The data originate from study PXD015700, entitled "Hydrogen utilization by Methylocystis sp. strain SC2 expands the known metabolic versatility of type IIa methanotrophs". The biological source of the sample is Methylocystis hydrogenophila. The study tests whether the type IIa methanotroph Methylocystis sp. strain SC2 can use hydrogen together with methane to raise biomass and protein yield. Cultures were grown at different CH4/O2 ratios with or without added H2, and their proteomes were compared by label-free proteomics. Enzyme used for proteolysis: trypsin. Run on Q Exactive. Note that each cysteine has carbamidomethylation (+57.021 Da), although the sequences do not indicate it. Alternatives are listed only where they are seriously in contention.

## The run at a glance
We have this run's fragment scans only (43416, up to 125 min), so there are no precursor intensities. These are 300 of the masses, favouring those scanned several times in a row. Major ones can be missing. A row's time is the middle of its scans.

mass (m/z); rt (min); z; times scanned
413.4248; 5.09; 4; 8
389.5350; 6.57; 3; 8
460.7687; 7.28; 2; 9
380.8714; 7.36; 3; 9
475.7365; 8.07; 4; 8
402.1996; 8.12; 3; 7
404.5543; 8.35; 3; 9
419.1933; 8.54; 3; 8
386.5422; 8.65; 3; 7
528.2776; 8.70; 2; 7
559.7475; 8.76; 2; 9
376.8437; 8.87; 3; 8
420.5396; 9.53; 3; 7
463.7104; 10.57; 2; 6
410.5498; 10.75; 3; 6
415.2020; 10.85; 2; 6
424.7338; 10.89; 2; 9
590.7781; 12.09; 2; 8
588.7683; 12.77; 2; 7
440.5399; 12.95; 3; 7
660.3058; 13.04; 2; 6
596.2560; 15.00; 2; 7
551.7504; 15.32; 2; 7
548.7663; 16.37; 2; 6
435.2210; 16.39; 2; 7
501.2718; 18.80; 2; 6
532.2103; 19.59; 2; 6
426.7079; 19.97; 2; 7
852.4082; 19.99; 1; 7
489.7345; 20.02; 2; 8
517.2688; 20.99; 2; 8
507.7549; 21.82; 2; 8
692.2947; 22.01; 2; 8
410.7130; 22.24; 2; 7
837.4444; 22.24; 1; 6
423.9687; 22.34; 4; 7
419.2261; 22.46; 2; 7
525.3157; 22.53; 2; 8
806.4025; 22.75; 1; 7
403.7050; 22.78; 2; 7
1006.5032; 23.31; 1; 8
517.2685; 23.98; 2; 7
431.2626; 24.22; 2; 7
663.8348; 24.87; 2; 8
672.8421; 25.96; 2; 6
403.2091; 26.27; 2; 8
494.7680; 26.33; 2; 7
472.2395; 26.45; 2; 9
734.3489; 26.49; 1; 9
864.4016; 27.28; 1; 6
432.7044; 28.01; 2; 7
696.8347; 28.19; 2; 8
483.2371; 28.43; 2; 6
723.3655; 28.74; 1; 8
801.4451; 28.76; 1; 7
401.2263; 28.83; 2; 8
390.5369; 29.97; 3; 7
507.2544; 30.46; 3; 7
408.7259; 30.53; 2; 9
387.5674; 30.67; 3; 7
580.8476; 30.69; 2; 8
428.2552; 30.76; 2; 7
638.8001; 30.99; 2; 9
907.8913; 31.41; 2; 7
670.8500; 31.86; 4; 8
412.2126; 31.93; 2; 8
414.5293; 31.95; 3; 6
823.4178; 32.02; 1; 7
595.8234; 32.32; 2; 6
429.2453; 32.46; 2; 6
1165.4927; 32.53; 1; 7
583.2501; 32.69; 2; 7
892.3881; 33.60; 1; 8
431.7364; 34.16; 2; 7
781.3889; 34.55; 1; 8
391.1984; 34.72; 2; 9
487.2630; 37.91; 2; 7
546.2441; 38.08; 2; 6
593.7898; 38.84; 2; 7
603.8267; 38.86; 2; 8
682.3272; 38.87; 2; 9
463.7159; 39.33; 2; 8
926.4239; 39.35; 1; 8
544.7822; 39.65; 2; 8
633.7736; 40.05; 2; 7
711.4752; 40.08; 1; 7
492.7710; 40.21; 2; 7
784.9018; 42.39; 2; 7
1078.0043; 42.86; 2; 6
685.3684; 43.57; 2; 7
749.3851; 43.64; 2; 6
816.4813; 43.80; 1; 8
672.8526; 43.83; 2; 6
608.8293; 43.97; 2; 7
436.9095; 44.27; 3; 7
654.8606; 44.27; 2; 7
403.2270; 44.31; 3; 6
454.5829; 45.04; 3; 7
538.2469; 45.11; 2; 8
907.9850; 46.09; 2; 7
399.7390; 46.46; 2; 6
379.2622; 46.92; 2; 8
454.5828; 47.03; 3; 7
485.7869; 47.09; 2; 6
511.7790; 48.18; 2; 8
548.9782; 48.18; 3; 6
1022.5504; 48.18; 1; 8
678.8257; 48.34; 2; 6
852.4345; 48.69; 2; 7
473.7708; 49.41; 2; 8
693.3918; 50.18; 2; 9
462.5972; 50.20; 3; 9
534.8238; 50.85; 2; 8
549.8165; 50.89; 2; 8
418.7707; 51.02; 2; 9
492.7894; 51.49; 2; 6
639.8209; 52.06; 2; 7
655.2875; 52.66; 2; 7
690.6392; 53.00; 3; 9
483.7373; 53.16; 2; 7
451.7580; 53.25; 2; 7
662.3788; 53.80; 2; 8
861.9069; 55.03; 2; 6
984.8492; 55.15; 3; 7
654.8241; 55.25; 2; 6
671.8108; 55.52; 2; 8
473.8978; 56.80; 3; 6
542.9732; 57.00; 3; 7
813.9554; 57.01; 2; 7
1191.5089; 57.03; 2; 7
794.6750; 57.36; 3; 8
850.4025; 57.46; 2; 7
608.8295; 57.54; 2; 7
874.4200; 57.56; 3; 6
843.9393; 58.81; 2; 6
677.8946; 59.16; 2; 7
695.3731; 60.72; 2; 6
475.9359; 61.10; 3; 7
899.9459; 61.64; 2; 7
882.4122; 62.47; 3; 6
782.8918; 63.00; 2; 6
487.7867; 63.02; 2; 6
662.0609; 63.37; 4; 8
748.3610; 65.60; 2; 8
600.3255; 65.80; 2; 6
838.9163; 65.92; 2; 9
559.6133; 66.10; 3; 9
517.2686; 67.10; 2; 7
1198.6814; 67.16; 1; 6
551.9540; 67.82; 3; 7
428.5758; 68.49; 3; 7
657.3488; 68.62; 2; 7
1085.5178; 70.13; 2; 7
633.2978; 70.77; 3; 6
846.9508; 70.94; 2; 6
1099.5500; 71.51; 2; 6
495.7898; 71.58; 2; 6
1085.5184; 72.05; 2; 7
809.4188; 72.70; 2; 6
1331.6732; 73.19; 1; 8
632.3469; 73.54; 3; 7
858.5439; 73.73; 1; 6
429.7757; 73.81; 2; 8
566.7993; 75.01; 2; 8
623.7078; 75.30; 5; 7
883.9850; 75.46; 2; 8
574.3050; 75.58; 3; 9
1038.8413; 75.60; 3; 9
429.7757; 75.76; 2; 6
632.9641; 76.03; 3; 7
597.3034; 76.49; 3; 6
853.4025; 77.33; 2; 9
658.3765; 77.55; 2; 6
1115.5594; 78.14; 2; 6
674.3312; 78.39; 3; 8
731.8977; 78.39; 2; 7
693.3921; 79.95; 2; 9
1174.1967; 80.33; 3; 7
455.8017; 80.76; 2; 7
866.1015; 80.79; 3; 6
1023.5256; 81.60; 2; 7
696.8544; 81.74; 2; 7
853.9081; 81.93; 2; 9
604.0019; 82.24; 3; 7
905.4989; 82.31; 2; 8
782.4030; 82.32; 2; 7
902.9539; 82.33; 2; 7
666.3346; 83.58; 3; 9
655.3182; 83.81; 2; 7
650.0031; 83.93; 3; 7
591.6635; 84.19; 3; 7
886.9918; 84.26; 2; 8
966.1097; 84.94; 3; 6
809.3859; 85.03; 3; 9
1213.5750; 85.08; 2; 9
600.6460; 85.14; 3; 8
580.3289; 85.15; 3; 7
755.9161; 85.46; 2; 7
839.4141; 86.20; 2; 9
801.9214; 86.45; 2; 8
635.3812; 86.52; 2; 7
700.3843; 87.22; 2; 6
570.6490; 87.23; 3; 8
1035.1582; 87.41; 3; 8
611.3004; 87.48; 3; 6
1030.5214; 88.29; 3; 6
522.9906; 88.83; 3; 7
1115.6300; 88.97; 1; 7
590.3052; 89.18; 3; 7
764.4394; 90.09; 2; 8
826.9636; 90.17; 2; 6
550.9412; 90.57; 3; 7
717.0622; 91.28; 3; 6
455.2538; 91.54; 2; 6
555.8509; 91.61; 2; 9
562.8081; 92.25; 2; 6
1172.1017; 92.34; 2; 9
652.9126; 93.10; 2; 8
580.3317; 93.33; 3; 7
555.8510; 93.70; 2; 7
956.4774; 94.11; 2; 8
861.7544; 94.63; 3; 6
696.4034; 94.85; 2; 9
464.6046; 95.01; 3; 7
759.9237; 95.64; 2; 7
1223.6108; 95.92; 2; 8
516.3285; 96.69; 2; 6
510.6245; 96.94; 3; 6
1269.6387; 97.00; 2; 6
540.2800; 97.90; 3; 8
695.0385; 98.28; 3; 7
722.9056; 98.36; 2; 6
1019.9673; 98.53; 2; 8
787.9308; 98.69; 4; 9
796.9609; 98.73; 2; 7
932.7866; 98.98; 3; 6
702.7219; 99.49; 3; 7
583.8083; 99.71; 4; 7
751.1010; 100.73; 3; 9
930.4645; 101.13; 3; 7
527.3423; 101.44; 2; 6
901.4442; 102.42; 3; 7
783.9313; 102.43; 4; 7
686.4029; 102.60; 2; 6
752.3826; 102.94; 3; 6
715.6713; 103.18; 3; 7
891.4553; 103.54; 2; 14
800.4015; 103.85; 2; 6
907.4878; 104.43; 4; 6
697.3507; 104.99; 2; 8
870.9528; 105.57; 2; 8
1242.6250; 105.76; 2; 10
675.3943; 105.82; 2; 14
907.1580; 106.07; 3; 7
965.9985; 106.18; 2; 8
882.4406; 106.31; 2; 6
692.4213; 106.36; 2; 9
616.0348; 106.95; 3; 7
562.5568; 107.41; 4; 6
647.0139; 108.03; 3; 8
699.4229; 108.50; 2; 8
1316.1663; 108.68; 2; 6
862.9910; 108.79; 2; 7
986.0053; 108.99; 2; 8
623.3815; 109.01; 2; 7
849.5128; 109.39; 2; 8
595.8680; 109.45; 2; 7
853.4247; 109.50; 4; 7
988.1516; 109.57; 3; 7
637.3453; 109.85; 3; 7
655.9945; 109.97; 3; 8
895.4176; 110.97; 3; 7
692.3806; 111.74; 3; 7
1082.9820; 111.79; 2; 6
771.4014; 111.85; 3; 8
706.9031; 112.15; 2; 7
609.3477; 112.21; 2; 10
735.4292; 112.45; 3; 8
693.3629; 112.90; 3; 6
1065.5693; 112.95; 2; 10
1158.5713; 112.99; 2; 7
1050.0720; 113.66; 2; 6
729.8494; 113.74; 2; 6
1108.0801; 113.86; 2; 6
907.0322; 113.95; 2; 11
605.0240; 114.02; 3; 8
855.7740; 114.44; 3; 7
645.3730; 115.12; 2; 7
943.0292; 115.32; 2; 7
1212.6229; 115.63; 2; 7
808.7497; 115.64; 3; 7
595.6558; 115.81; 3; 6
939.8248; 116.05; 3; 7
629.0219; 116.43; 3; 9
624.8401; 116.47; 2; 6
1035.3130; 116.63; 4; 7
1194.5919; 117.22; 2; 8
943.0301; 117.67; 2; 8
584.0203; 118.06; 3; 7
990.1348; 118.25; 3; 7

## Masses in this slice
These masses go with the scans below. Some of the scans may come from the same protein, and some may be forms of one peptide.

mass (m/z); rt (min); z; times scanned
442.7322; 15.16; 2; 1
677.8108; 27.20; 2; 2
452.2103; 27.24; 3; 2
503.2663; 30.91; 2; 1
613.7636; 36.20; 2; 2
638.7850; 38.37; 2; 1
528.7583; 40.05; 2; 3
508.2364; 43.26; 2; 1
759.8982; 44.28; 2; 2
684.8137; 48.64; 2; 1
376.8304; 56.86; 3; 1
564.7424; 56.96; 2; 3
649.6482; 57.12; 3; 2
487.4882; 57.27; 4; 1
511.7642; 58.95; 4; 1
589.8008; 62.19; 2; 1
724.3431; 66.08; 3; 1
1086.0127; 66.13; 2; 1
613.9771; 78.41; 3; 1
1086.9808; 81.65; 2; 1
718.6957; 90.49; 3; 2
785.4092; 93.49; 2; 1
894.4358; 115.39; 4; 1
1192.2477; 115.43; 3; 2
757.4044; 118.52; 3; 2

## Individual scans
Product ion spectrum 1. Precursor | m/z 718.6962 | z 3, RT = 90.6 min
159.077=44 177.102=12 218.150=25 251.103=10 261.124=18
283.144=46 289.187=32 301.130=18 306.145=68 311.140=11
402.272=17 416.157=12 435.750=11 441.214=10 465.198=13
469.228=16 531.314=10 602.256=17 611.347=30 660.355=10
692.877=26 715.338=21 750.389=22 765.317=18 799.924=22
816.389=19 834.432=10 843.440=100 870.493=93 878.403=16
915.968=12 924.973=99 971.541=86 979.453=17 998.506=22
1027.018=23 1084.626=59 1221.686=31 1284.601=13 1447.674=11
Annotated peaks:
159.077: b2
218.150: y2
251.103: int. YS
283.144: int. FY-CO
289.187: y3
301.130: int. YH
306.145: b3
311.140: int. FY
402.272: y4
416.157: int. DYH
435.750: y8^2
465.198: int. YSVD
469.228: int. PLEQ(deam)
531.314: y5
611.347: y11^2
660.355: y6
692.877: y12^2
750.389: y13^2
799.924: y14^2
834.432: y15-H2O^2
843.440: y15^2
870.493: y8
915.968: y16-H2O^2
924.973: y16^2
971.541: y9
998.506: y17^2
1027.018: y18^2
1084.626: y10
1221.686: y11
1284.601: b11
Call: TGFYSVDYHLTPLEQ(deam)IAAK
Estimated probability: 99%
Alternative assignments: none in contention

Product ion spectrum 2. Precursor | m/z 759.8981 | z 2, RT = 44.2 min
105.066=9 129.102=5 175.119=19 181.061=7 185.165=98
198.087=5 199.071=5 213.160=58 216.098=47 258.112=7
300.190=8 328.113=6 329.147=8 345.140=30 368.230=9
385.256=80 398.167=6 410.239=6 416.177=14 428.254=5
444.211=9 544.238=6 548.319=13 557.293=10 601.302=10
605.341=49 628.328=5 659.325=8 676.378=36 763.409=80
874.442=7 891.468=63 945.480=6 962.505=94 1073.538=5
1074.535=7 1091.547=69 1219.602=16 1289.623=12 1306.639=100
Annotated peaks:
175.119: y1
185.165: a2
198.087: int. SQ-H2O
213.160: b2
216.098: int. SQ
300.190: b3
329.147: int. QEA
345.140: int. SQE
368.230: y3-NH3
385.256: y3
410.239: b4-H2O
416.177: int. SQEA
428.254: b4
444.211: int. VSQE
548.319: y4
557.293: b5
601.302: y11-H2O^2
605.341: y5
628.328: b6
676.378: y6
763.409: y7
874.442: y8-NH3
891.468: y8
945.480: y9-NH3
962.505: y9
1073.538: y10-H2O
1091.547: y10
1219.602: y11
1289.623: y12-NH3
1306.639: y12
Call: IVSQEAQSAGYPLR
Estimated probability: 99%
Alternative assignments: none in contention

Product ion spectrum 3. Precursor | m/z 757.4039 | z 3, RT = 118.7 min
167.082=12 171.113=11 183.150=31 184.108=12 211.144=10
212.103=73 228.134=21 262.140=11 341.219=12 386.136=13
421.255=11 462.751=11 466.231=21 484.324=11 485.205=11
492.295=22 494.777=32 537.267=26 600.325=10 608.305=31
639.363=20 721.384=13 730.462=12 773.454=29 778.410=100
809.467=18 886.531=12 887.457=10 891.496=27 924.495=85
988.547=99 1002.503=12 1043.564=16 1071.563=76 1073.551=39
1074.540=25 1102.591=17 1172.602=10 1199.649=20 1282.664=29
Annotated peaks:
171.113: int. AV
183.150: int. PI-CO
184.108: int. PN-CO
211.144: int. PI
212.103: int. PN
262.140: y2
421.255: b4
462.751: b9^2
466.231: y4
492.295: b5
494.777: y10^2
537.267: y5
600.325: y12^2
608.305: y6
639.363: b6
721.384: y7
778.410: y8
809.467: b8
891.496: y9
924.495: b9
988.547: y10
1043.564: a10
1071.563: b10
1102.591: y11
1199.649: y12
1282.664: b12
Call: LAVHAFGLDFPNPIGLAAGFDK
Estimated probability: 99%
Alternative assignments: none in contention

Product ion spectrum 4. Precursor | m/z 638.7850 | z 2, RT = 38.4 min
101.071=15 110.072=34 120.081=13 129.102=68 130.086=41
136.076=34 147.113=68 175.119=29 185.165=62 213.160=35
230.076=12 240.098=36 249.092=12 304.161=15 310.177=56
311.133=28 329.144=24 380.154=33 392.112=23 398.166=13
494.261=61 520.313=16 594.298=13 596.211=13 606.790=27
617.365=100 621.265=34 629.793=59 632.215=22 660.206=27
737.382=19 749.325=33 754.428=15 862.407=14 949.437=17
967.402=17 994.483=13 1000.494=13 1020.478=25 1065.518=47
Annotated peaks:
110.072: Imm-H
129.102: y1-H2O
130.086: y1-NH3
136.076: Imm-Y
147.113: y1
249.092: a2
310.177: y2
392.112: b3
520.313: y4
596.211: b5-CH4SO
606.790: precursor-CH4SO^2
617.365: y5
632.215: a5
660.206: b5
754.428: y6
967.402: b8
1000.494: y8
Call: M(ox)EDMHPPLYK
Estimated probability: 99%
Alternative assignments: none in contention
Likely also present: VIAEQSGVPSYK, charge 2, m/z 639.34; its peaks: b2 213.160, y4 494.261, y7 737.382, y9 994.483, y10 1065.518

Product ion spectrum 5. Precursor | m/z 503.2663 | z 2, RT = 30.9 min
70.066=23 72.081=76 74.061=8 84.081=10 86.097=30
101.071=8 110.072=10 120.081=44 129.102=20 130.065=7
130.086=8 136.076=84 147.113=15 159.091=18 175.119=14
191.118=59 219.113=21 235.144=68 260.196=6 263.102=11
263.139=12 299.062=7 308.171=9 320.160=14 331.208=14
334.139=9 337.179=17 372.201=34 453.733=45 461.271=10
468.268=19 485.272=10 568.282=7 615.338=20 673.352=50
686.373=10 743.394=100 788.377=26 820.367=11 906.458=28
Annotated peaks:
72.081: Imm-V
110.072: Imm-H
120.081: Imm-F
136.076: Imm-Y
175.119: y1
235.144: a2
263.139: b2
308.171: y5^2
320.160: b3
331.208: y3
372.201: y7^2
453.733: y8^2
468.268: y4
615.338: y5
686.373: y6
743.394: y7
906.458: y8
Call: VYGAFHGVR
Estimated probability: 99%
Alternative assignments: none in contention
Likely also present: AFDPDSGAVK, charge 2, m/z 503.74; its peaks: y1 147.113, b2 219.113, b3 334.139, y5 461.271, y7 673.352, y8 788.377

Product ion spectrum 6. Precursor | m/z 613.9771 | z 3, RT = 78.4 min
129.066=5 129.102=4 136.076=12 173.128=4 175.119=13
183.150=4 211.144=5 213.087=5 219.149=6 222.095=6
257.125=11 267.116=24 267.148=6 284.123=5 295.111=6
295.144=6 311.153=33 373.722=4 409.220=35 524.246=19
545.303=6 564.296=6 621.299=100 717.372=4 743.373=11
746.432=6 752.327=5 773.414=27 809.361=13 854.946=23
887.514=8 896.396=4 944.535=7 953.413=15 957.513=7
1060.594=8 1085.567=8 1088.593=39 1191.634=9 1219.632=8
Annotated peaks:
136.076: Imm-Y
175.119: y1
183.150: int. PL-CO
211.144: int. PL
213.087: int. PD
267.116: a2
284.123: int. PDA
295.111: b2
311.153: y5^2
409.220: y3
524.246: y4
564.296: b4
621.299: y5
773.414: y14^2
809.361: y7
854.946: y15^2
887.514: b7
896.396: y8
944.535: b8
953.413: y9
1060.594: a10
1088.593: b10
1191.634: a11
1219.632: b11
Call: MYLRPLLGSGMPDAYR
Estimated probability: 99%
Alternative assignments: none in contention

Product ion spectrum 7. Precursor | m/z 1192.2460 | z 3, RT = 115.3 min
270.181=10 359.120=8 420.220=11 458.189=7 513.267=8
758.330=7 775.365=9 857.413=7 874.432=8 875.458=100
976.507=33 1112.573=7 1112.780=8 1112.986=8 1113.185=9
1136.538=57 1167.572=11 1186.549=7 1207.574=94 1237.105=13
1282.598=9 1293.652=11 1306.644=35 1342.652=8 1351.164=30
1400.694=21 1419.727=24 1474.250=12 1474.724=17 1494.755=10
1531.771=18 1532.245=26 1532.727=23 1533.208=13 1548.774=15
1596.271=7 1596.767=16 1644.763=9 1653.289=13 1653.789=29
Annotated peaks:
270.181: b3
359.120: int. NED
420.220: y4
458.189: int. VNED
513.267: b5
758.330: b7-NH3
775.365: b7
857.413: b8-NH3
874.432: b8
875.458: y9
976.507: y10
1136.538: y11
1207.574: y12
1237.105: y23^2
1293.652: y24^2
1306.644: y13
1342.652: y25-NH3^2
1351.164: y25^2
1400.694: y26^2
1419.727: y14
1548.774: y15
1596.271: y29^2
1596.767: y29^2 13C
1644.763: b15-H2O
1653.289: y30^2
1653.789: y30^2 13C
Call: GIVNEDFVDLTQETTHNLELVACTPSSALGSTR
Estimated probability: 99%
Alternative assignments: none in contention

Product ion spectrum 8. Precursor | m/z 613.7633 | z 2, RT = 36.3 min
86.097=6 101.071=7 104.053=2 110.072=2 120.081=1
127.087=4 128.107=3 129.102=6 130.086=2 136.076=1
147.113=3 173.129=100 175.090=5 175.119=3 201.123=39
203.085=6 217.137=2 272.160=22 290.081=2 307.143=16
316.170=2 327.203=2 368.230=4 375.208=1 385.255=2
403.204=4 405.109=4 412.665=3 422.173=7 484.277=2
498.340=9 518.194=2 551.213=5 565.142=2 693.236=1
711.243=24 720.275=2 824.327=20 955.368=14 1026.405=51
Annotated peaks:
86.097: Imm-L/I
104.053: Imm-M
129.102: y1-H2O
130.086: y1-NH3
147.113: y1
173.129: a2
175.090: int. AM-CO
201.123: b2
203.085: int. AM
272.160: b3
290.081: int. CE
307.143: y2
316.170: int. AMI
375.208: a4
403.204: b4
405.109: int. CED
412.665: y6^2
422.173: y3
518.194: int. ICED
551.213: y4
565.142: int. CEDC
693.236: y5-H2O
711.243: y5
824.327: y6
955.368: y7
1026.405: y8
Call: TVAMICEDCK
Estimated probability: 99%
Alternative assignments: none in contention

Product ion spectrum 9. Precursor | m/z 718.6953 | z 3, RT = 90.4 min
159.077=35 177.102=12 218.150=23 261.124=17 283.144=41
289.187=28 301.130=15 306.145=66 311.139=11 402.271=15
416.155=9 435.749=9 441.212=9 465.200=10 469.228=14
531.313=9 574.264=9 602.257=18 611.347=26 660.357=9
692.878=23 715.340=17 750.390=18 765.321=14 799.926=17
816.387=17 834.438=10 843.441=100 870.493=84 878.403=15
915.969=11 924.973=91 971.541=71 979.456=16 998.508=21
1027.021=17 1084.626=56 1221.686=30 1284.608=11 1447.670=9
The same precursor as scan 1 and at about the same time. Shared peaks include that scan's y11^2, y12^2, y13^2, y14^2, y15^2, y16^2, y17^2 and y18^2.
Annotated peaks:
159.077: b2
218.150: y2
283.144: int. FY-CO
289.187: y3
301.130: int. YH
306.145: b3
311.139: int. FY
402.271: y4
416.155: int. DYH
435.749: y8^2
465.200: int. YSVD
469.228: int. PLEQ(deam)
531.313: y5
611.347: y11^2
660.357: y6
692.878: y12^2
750.390: y13^2
799.926: y14^2
834.438: y15-H2O^2
843.441: y15^2
870.493: y8
915.969: y16-H2O^2
924.973: y16^2
971.541: y9
998.508: y17^2
1027.021: y18^2
1084.626: y10
1221.686: y11
Call: TGFYSVDYHLTPLEQ(deam)IAAK
Estimated probability: 99%
Alternative assignments: none in contention

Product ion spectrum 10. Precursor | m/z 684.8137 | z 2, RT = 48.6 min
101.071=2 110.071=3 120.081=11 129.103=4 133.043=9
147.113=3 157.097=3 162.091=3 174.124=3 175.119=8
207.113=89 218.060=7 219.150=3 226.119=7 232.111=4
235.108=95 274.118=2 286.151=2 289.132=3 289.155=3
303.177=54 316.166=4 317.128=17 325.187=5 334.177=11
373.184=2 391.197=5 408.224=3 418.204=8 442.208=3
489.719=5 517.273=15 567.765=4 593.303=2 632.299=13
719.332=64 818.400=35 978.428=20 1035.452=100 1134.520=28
Annotated peaks:
101.071: Imm-Q
120.081: Imm-F
129.103: int. VG-CO
133.043: Imm-C(cam)
157.097: int. VG
175.119: y1
207.113: a2
218.060: int. GC
235.108: b2
286.151: y2-NH3
303.177: y2
316.166: b3-H2O
317.128: int. VGC
334.177: b3
373.184: b4-H2O
391.197: b4
418.204: y3
489.719: y8^2
517.273: y4
567.765: y10^2
632.299: y5
719.332: y6
818.400: y7
978.428: y8
1035.452: y9
1134.520: y10
Call: SFVGCVSDVDQR
Estimated probability: 99%
Alternative assignments: none in contention

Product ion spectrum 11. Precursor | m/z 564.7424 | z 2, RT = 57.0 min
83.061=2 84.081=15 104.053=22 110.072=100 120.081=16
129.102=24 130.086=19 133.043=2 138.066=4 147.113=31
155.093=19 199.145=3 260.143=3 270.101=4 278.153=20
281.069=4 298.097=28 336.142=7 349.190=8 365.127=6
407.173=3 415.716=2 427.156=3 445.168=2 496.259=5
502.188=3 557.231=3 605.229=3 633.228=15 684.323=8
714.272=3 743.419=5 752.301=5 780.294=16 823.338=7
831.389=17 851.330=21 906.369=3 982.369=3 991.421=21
Annotated peaks:
84.081: Imm-K-NH3
104.053: Imm-M
110.072: Imm-H
120.081: Imm-F
129.102: y1-H2O
130.086: y1-NH3
133.043: Imm-C(cam)
147.113: y1
260.143: y2-H2O
270.101: a2
278.153: y2
298.097: b2
349.190: y3
365.127: int. CFG
407.173: int. GMFA
427.156: b3-H2O
445.168: b3
496.259: y4
502.188: b4
605.229: a5
633.228: b5
684.323: y6
752.301: a6
780.294: b6
823.338: a7
831.389: y7
851.330: b7
982.369: b8
991.421: y8
Call: HCFGMFAMK
Estimated probability: 99%
Alternative assignments: none in contention

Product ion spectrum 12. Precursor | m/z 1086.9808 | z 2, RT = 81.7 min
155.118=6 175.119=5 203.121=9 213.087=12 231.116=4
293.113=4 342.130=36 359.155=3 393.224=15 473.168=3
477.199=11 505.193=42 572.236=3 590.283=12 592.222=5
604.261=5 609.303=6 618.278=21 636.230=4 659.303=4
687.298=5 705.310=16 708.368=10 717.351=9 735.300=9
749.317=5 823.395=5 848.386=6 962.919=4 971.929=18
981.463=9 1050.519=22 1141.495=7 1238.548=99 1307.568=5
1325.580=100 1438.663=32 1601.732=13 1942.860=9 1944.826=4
Annotated peaks:
175.119: y1
203.121: a2
213.087: int. PD
231.116: b2
293.113: int. EY
342.130: int. PDE
393.224: y3
473.168: int. MPDE
505.193: int. PDEY
572.236: b5
609.303: y5
618.278: int. PDEYI
705.310: int. PDEYIS
708.368: y6
735.300: b6
823.395: y7
848.386: b7
962.919: y17-H2O^2
971.929: y17^2
981.463: y9
1141.495: y10
1238.548: y11
1307.568: y12-H2O
1325.580: y12
1438.663: y13
1601.732: y14
1942.860: y17
Call: VMPDEYISPCGTDVTDAFR
Estimated probability: 99%
Alternative assignments: none in contention

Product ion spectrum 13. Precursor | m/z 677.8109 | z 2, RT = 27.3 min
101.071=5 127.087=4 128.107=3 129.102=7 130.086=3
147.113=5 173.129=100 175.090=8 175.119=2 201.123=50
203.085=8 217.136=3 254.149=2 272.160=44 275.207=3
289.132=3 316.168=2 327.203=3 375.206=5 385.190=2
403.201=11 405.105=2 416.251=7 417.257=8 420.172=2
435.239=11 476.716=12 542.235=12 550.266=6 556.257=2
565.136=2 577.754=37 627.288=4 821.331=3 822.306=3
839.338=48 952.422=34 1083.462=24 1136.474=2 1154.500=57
Compared with scan 8, this peptide measures about 128.10 Da heavier. The peaks in common include that scan's b2, b3, b4 and y1. Moved by the same mass, divided by the ion's charge: that scan's y2 to 435.239 (y3 here), y3 to 550.266 (y4 here), y5 to 839.338 (y6 here), y6 to 952.422 (y7 here), y6^2 to 476.716 (y7^2 here).
Annotated peaks:
129.102: y1-H2O
130.086: y1-NH3
147.113: y1
173.129: a2
175.090: int. AM-CO
201.123: b2
203.085: int. AM
254.149: b3-H2O
272.160: b3
275.207: y2
289.132: int. CK
316.168: int. AMI
375.206: a4
385.190: b4-H2O
403.201: b4
405.105: int. CED
420.172: y6^2
435.239: y3
476.716: y7^2
542.235: y8^2
550.266: y4
565.136: int. CEDC
577.754: y9^2
627.288: y10^2
821.331: y6-H2O
822.306: y6-NH3
839.338: y6
952.422: y7
1083.462: y8
1154.500: y9
Call: TVAMICEDCKK
Estimated probability: 99%
Alternative assignments: none in contention

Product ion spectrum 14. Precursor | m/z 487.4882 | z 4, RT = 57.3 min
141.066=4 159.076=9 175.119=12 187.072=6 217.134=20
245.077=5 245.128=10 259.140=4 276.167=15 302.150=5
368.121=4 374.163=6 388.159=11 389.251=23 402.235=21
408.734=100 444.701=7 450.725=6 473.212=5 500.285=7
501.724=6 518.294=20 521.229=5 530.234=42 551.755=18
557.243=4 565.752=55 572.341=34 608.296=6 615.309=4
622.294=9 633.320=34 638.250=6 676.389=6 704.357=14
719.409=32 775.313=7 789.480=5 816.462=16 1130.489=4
Annotated peaks:
159.076: int. AD-CO
175.119: y1
187.072: int. AD
245.077: int. DE
259.140: y2-NH3
276.167: y2
368.121: b3
388.159: b7^2
389.251: y3
444.701: b8^2
473.212: b9^2
500.285: y4-H2O
501.724: b10^2
518.294: y4
521.229: b11-H2O^2
530.234: b11^2
557.243: b12-NH3^2
565.752: b12^2
615.309: y5-H2O
622.294: b13^2
633.320: y5
638.250: b6
704.357: y6
775.313: b7
1130.489: b12
Call: DDHGNVHLGGGALADELTR
Estimated probability: 99%
Alternative assignments: none in contention

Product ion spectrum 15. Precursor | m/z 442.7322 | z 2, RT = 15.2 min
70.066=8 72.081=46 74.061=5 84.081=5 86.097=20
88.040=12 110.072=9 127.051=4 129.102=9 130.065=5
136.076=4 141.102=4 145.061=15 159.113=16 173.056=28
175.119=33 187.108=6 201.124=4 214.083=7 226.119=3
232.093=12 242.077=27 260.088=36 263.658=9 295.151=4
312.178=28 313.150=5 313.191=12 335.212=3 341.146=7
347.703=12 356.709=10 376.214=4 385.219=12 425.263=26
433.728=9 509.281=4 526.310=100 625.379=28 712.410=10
Annotated peaks:
72.081: Imm-V
74.061: Imm-T
86.097: Imm-L/I
88.040: a1
110.072: Imm-H
145.061: a2
159.113: int. SV-CO
173.056: b2
175.119: y1
187.108: int. SV
201.124: int. VT
232.093: a3
242.077: b3-H2O
260.088: b3
263.658: y4^2
295.151: y2-NH3
312.178: y2
313.191: y5^2
341.146: b4-H2O
347.703: y6-H2O^2
356.709: y6^2
376.214: y7-H2O^2
385.219: y7^2
425.263: y3
433.728: precursor-H2O^2
509.281: y4-NH3
526.310: y4
625.379: y5
712.410: y6
Call: DGSVTIHR
Estimated probability: 99%
Alternative assignments: none in contention

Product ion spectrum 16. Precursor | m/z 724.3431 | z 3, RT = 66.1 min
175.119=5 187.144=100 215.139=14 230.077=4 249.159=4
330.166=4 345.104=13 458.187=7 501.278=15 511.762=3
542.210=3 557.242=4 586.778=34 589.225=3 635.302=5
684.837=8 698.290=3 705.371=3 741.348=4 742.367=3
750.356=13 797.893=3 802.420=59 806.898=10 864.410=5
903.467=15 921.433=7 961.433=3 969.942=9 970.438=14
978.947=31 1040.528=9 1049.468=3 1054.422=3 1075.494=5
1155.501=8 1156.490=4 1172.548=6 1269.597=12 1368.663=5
Annotated peaks:
175.119: y1
187.144: a2
215.139: b2
230.077: int. DN
330.166: b3
345.104: int. DND
458.187: int. IDND
501.278: y5
511.762: y10-H2O^2
542.210: b5-NH3
635.302: y12^2
684.837: y13^2
705.371: y7
741.348: y14-H2O^2
750.356: y14^2
797.893: y15-H2O^2
802.420: y8
806.898: y15^2
864.410: y16^2
903.467: y9
921.433: y17^2
969.942: y18-H2O^2
970.438: y18-NH3^2
978.947: y18^2
1040.528: y10
1269.597: y12
1368.663: y13
Call: TIDNDLMVNDHTPGFPSAAR
Estimated probability: 99%
Alternative assignments: none in contention

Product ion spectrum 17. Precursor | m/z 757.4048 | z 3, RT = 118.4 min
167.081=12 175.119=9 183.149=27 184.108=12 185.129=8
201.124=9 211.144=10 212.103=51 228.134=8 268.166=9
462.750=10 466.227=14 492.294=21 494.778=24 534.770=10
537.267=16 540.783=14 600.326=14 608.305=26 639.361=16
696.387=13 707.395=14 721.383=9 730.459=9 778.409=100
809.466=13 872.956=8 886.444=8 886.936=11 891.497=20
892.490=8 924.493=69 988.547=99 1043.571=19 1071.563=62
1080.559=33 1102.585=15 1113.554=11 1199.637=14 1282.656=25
Same precursor as scan 3 and at about the same time. Shared peaks include that scan's y7, y8, y9, y10, y10^2, y11, y12 and y12^2.
Annotated peaks:
183.149: int. PI-CO
184.108: int. PN-CO
185.129: b2
211.144: int. PI
212.103: int. PN
268.166: int. PIG
462.750: b9^2
466.227: y4
492.294: b5
494.778: y10^2
537.267: y5
600.326: y12^2
608.305: y6
639.361: b6
696.387: b7
721.383: y7
778.409: y8
809.466: b8
891.497: y9
924.493: b9
988.547: y10
1043.571: a10
1071.563: b10
1102.585: y11
1199.637: y12
1282.656: b12
Call: LAVHAFGLDFPNPIGLAAGFDK
Estimated probability: 99%
Alternative assignments: none in contention

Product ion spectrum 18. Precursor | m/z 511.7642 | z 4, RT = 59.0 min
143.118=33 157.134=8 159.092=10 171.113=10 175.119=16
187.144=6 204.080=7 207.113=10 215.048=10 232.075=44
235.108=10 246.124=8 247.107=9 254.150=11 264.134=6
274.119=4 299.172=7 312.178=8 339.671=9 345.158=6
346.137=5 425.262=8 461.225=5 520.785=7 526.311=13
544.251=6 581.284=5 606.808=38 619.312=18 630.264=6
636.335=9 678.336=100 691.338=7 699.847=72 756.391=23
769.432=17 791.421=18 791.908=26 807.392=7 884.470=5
Annotated peaks:
143.118: a2
159.092: Imm-W
171.113: b2
175.119: y1
207.113: int. YA-CO
235.108: int. YA
299.172: b3
312.178: y2
425.262: y3
520.785: y9^2
526.311: y4
606.808: y11^2
691.338: y12-NH3^2
699.847: y12^2
756.391: y13^2
769.432: y7
791.908: y14^2
Call: AVQYALWGDRDGSVTIHR
Estimated probability: 50%
Alternative assignments: AVQYAIWGDRDGSVTIHR [50%]

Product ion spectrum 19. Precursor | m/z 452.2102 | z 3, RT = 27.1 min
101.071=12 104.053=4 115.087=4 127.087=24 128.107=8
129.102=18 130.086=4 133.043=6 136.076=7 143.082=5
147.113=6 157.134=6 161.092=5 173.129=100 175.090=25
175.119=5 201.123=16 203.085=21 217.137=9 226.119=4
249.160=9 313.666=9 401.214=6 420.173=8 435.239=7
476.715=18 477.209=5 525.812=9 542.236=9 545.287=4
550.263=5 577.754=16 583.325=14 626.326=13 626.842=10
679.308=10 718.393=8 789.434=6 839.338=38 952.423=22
The same neutral mass as scan 13, in a different charge state and at about the same time. Shared peaks include scan 13's y3, y4, y6, y6^2, y7, y7^2, y8^2 and y9^2.
Annotated peaks:
104.053: Imm-M
129.102: y1-H2O
130.086: y1-NH3
133.043: Imm-C(cam)
147.113: y1
173.129: a2
175.090: int. AM-CO
201.123: b2
203.085: int. AM
420.173: y6^2
435.239: y3
476.715: y7^2
542.236: y8^2
550.263: y4
577.754: y9^2
679.308: y5
839.338: y6
952.423: y7
Call: TVAMICEDCKK
Estimated probability: 99%
Alternative assignments: none in contention

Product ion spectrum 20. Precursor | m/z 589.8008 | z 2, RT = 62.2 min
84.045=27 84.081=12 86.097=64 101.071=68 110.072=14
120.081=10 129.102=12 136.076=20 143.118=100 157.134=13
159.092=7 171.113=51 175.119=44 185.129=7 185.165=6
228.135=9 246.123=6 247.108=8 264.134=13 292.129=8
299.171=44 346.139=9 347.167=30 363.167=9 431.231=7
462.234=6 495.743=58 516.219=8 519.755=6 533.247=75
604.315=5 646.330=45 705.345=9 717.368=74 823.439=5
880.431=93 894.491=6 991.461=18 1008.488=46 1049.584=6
Annotated peaks:
84.045: Imm-Q-NH3
86.097: Imm-L/I
101.071: Imm-Q
136.076: Imm-Y
143.118: a2
157.134: int. AL-CO
159.092: Imm-W
171.113: b2
175.119: y1
185.129: int. AL
228.135: int. VQ
264.134: int. QY-CO
292.129: int. QY
299.171: b3
347.167: y3
363.167: int. QYA
462.234: b4
495.743: y8-H2O^2
516.219: y4-NH3
533.247: y4
646.330: y5
717.368: y6
880.431: y7
991.461: y8-NH3
1008.488: y8
Call: AVQYALWGDR
Estimated probability: 50%
Alternative assignments: AVQYAIWGDR [50%]

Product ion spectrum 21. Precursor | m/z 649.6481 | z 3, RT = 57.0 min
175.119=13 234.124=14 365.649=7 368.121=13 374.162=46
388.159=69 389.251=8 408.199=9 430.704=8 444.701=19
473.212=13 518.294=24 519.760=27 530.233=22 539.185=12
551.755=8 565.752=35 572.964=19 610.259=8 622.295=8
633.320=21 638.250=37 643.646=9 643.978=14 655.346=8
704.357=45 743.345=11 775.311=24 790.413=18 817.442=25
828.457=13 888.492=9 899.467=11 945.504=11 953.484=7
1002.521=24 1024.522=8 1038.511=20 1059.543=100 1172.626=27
Same neutral mass as scan 14, in a different charge state and at about the same time. Recurring here: that scan's b11^2, b12^2, b13^2, y1, y3, y4, y5 and y6.
Annotated peaks:
175.119: y1
368.121: b3
388.159: b7^2
389.251: y3
408.199: int. HGNV
444.701: b8^2
473.212: b9^2
518.294: y4
530.233: b11^2
539.185: b5
565.752: b12^2
572.964: y17^3
610.259: a6
622.295: b13^2
633.320: y5
638.250: b6
643.646: precursor-H2O^3
643.978: precursor-NH3^3
655.346: y13^2
704.357: y6
775.311: b7
790.413: y16^2
817.442: y7
945.504: y9
1002.521: y10
1059.543: y11
1172.626: y12
Call: DDHGNVHLGGGALADELTR
Estimated probability: 99%
Alternative assignments: none in contention

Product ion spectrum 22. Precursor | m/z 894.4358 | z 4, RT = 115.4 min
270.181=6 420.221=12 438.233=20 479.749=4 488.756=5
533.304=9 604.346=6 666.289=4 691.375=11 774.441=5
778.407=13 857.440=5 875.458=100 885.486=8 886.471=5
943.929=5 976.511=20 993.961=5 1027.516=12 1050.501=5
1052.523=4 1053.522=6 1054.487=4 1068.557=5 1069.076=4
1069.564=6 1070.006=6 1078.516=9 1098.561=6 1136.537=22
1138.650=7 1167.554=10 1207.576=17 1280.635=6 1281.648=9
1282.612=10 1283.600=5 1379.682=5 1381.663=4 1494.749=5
Same neutral mass as scan 7, at another charge and at about the same time. Recurring here: that scan's b3, y4, y9, y10, y11 and y12.
Annotated peaks:
270.181: b3
420.221: y4
438.233: y9^2
479.749: y10-H2O^2
488.756: y10^2
533.304: y5
604.346: y6
691.375: y7
778.407: y8
875.458: y9
976.511: y10
1070.006: b19-NH3^2
1078.516: b19^2
1136.537: y11
1207.576: y12
Call: GIVNEDFVDLTQETTHNLELVACTPSSALGSTR
Estimated probability: 90%
Alternative assignments: none in contention

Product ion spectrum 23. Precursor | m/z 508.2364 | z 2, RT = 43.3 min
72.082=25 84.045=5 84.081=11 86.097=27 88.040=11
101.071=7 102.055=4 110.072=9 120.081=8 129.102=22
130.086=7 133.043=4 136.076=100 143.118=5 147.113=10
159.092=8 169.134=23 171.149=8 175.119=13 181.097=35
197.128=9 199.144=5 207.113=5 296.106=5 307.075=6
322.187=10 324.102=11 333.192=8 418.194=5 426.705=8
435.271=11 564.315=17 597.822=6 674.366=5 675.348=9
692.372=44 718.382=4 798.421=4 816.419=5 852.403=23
Annotated peaks:
84.045: Imm-E-H2O
86.097: Imm-L/I
101.071: Imm-Q
102.055: Imm-E
120.081: Imm-F
133.043: Imm-C(cam)
136.076: Imm-Y
175.119: y1
296.106: a2
322.187: y2
324.102: b2
418.194: y6-NH3^2
426.705: y6^2
435.271: y3
564.315: y4
674.366: y5-H2O
675.348: y5-NH3
692.372: y5
852.403: y6
Call: YCQEIFR
Estimated probability: 99%
Alternative assignments: none in contention

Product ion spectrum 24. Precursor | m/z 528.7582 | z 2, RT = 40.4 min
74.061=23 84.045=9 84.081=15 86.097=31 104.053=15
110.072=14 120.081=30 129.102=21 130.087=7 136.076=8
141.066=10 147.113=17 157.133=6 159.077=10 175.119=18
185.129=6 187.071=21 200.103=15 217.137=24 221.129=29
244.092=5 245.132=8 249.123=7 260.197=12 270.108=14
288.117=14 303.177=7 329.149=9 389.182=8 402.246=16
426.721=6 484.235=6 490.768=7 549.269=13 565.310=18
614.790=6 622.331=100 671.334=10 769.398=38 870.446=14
Annotated peaks:
74.061: Imm-T
84.045: Imm-Q-NH3
120.081: Imm-F
136.076: Imm-Y
159.077: a2
175.119: y1
187.071: b2
221.129: int. TF-CO
249.123: int. TF
270.108: b3-H2O
288.117: b3
303.177: y2
402.246: y3
426.721: y7-H2O^2
484.235: y8-H2O^2
565.310: y4
622.331: y5
769.398: y6
870.446: y7
Call: ADTFGYVQR
Estimated probability: 99%
Alternative assignments: none in contention

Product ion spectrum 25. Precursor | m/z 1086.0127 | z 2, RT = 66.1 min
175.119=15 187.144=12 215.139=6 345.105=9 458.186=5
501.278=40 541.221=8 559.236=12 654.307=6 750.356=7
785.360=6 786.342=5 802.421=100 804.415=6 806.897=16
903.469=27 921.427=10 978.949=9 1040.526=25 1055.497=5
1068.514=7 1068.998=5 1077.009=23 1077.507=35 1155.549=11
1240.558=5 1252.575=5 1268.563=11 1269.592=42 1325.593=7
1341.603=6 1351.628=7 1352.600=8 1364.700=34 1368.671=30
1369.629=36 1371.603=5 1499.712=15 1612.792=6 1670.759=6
Same neutral mass as scan 16, at another charge and at about the same time. Shared peaks include that scan's y9, y10, y12, y13, y14^2, y15^2, y17^2 and y18^2.
Annotated peaks:
175.119: y1
187.144: a2
215.139: b2
345.105: int. DND
458.186: int. IDND
501.278: y5
541.221: b5-H2O
559.236: b5
654.307: b6-H2O
750.356: y14^2
785.360: b7-H2O
786.342: b7-NH3
802.421: y8
806.897: y15^2
903.469: y9
921.427: y17^2
978.949: y18^2
1040.526: y10
1077.009: precursor-H2O^2
1077.507: precursor-NH3^2
1155.549: y11
1240.558: a11
1252.575: y12-NH3
1268.563: b11
1269.592: y12
1351.628: y13-NH3
1368.671: y13
1499.712: y14
1612.792: y15
1670.759: b15
Call: TIDNDLMVNDHTPGFPSAAR
Estimated probability: 99%
Alternative assignments: none in contention

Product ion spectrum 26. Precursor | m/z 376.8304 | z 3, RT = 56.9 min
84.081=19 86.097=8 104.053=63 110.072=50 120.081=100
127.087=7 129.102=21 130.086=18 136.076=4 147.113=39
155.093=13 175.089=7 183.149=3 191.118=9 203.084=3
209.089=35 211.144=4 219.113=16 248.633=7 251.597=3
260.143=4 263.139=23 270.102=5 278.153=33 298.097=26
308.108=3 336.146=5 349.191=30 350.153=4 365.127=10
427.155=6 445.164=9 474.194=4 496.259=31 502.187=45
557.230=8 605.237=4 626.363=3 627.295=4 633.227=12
The same neutral mass as scan 11, in a different charge state and at about the same time. Shared peaks include scan 11's b2, b3, b4, b5, y1, y2, y3 and y4.
Annotated peaks:
84.081: Imm-K-NH3
104.053: Imm-M
110.072: Imm-H
120.081: Imm-F
129.102: y1-H2O
130.086: y1-NH3
147.113: y1
175.089: int. AM-CO
191.118: int. FA-CO
203.084: int. AM
219.113: int. FA
248.633: y4^2
251.597: b4^2
260.143: y2-H2O
270.102: a2
278.153: y2
298.097: b2
308.108: b5-H2O^2
349.191: y3
350.153: int. MFA
365.127: int. CFG
427.155: b3-H2O
445.164: b3
474.194: a4
496.259: y4
502.187: b4
627.295: y5
633.227: b5
Call: HCFGMFAMK
Estimated probability: 99%
Alternative assignments: none in contention

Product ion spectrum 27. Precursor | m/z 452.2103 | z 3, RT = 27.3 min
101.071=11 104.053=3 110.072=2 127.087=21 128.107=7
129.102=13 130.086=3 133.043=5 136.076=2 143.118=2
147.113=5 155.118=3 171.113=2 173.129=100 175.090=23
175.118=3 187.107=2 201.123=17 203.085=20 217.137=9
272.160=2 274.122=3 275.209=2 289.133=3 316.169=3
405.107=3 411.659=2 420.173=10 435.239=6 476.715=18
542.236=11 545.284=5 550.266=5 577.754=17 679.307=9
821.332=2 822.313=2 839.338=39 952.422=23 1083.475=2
The same precursor as scan 19 and at about the same time. The peaks in common include scan 19's y4, y5, y6, y6^2, y7, y7^2, y8^2 and y9^2.
Annotated peaks:
104.053: Imm-M
129.102: y1-H2O
130.086: y1-NH3
133.043: Imm-C(cam)
143.118: int. VA-CO
147.113: y1
171.113: int. VA
173.129: a2
175.090: int. AM-CO
201.123: b2
203.085: int. AM
272.160: b3
274.122: int. IC
275.209: y2
289.133: int. CK
316.169: int. AMI
405.107: int. CED
411.659: y6-NH3^2
420.173: y6^2
435.239: y3
476.715: y7^2
542.236: y8^2
550.266: y4
577.754: y9^2
679.307: y5
821.332: y6-H2O
822.313: y6-NH3
839.338: y6
952.422: y7
Call: TVAMICEDCKK
Estimated probability: 99%
Alternative assignments: none in contention

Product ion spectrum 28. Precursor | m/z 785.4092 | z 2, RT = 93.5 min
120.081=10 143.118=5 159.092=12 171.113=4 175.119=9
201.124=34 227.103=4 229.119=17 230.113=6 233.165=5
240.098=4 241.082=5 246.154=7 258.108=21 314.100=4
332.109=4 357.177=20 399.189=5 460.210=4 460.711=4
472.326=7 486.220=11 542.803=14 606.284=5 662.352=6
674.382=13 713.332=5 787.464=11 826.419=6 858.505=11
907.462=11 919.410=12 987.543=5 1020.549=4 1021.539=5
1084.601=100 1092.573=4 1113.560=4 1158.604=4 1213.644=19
Annotated peaks:
175.119: y1
201.124: a2
227.103: int. EP
229.119: b2
230.113: int. QE-CO
240.098: int. QE-H2O
246.154: y2
258.108: int. QE
357.177: b3
472.326: y4
486.220: b4
542.803: y10^2
662.352: y12-H2O^2
674.382: y6
787.464: y7
858.505: y8
987.543: y9
1084.601: y10
1213.644: y11
Call: DLQEPEALSDLLAR
Estimated probability: 99%
Alternative assignments: none in contention

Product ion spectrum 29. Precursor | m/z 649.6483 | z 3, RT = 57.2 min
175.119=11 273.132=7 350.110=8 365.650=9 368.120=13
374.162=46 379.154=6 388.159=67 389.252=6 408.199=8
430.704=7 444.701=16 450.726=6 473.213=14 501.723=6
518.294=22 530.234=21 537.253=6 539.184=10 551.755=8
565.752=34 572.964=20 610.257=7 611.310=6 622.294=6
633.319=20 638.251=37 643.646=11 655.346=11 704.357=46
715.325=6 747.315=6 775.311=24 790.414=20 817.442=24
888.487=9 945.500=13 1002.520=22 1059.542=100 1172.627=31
The same precursor as scan 21 and at about the same time. Recurring here: scan 21's y7, y9, y10, y11, y12, y13^2, y16^2 and y17^3.
Annotated peaks:
175.119: y1
350.110: b3-H2O
368.120: b3
379.154: b7-H2O^2
388.159: b7^2
389.252: y3
408.199: int. HGNV
444.701: b8^2
473.213: b9^2
501.723: b10^2
518.294: y4
530.234: b11^2
539.184: b5
565.752: b12^2
572.964: y17^3
610.257: a6
611.310: y18^3
622.294: b13^2
633.319: y5
638.251: b6
643.646: precursor-H2O^3
655.346: y13^2
704.357: y6
715.325: b15^2
747.315: a7
775.311: b7
790.414: y16^2
817.442: y7
945.500: y9
1002.520: y10
1059.542: y11
1172.627: y12
Call: DDHGNVHLGGGALADELTR
Estimated probability: 99%
Alternative assignments: none in contention

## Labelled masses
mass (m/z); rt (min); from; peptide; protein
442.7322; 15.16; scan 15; DGSVTIHR; pfp
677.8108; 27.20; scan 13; TVAMICEDCKK; Four-helix bundle copper-binding protein (A0ABX6EQ71)
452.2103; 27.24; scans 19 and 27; TVAMICEDCKK; Four-helix bundle copper-binding protein (A0ABX6EQ71)
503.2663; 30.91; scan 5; VYGAFHGVR; pfp
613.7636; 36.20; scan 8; TVAMICEDCK; Four-helix bundle copper-binding protein (A0ABX6EQ71)
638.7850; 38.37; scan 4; M(ox)EDMHPPLYK; Four-helix bundle copper-binding protein (A0ABX6EQ71)
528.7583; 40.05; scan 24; ADTFGYVQR; pfp
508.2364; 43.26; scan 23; YCQEIFR; pfp
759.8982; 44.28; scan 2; IVSQEAQSAGYPLR; pfp
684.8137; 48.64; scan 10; SFVGCVSDVDQR; pfp
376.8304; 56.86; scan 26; HCFGMFAMK; a variant or close relative of Four-helix bundle copper-binding protein (A0ABX6EQ71)
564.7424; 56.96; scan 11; HCFGMFAMK; a variant or close relative of Four-helix bundle copper-binding protein (A0ABX6EQ71)
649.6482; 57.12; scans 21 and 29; DDHGNVHLGGGALADELTR; pfp
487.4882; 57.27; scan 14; DDHGNVHLGGGALADELTR; pfp
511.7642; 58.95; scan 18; AVQYALWGDRDGSVTIHR (I or L uncertain); pfp
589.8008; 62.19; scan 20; AVQYALWGDR (I or L uncertain); pfp
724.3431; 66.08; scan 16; TIDNDLMVNDHTPGFPSAAR; pfp
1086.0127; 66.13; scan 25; TIDNDLMVNDHTPGFPSAAR; pfp
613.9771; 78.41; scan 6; MYLRPLLGSGMPDAYR; pfp
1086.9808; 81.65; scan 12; VMPDEYISPCGTDVTDAFR; pfp
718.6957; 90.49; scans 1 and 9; TGFYSVDYHLTPLEQ(deam)IAAK; a variant or close relative of pfp
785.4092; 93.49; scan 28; DLQEPEALSDLLAR; pyrD
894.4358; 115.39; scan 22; GIVNEDFVDLTQETTHNLELVACTPSSALGSTR; pfp
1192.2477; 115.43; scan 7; GIVNEDFVDLTQETTHNLELVACTPSSALGSTR; pfp
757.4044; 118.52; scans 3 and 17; LAVHAFGLDFPNPIGLAAGFDK; pyrD

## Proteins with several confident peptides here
- Scans 1, 2, 5, 6, 7, 9, 10, 12, 14, 15, 16, 18, 20, 21, 22, 23, 24, 25 and 29: 14 peptides of Pyrophosphate--fructose 6-phosphate 1-phosphotransferase (pfp, A0ABX6EL37, Methylocystis rosea) or of its close relatives.
- Scans 3, 17 and 28: 2 peptides of Dihydroorotate dehydrogenase (quinone) (pyrD, A0ABX6EK96, Methylocystis rosea). These scans cover residues 43-64 and 179-192 of its 354 residues.
- Scans 4, 8, 11, 13, 19, 26 and 27: 4 peptides of Four-helix bundle copper-binding protein (F7D13_15915, A0ABX6EQ71, Methylocystis rosea) or of its close relatives.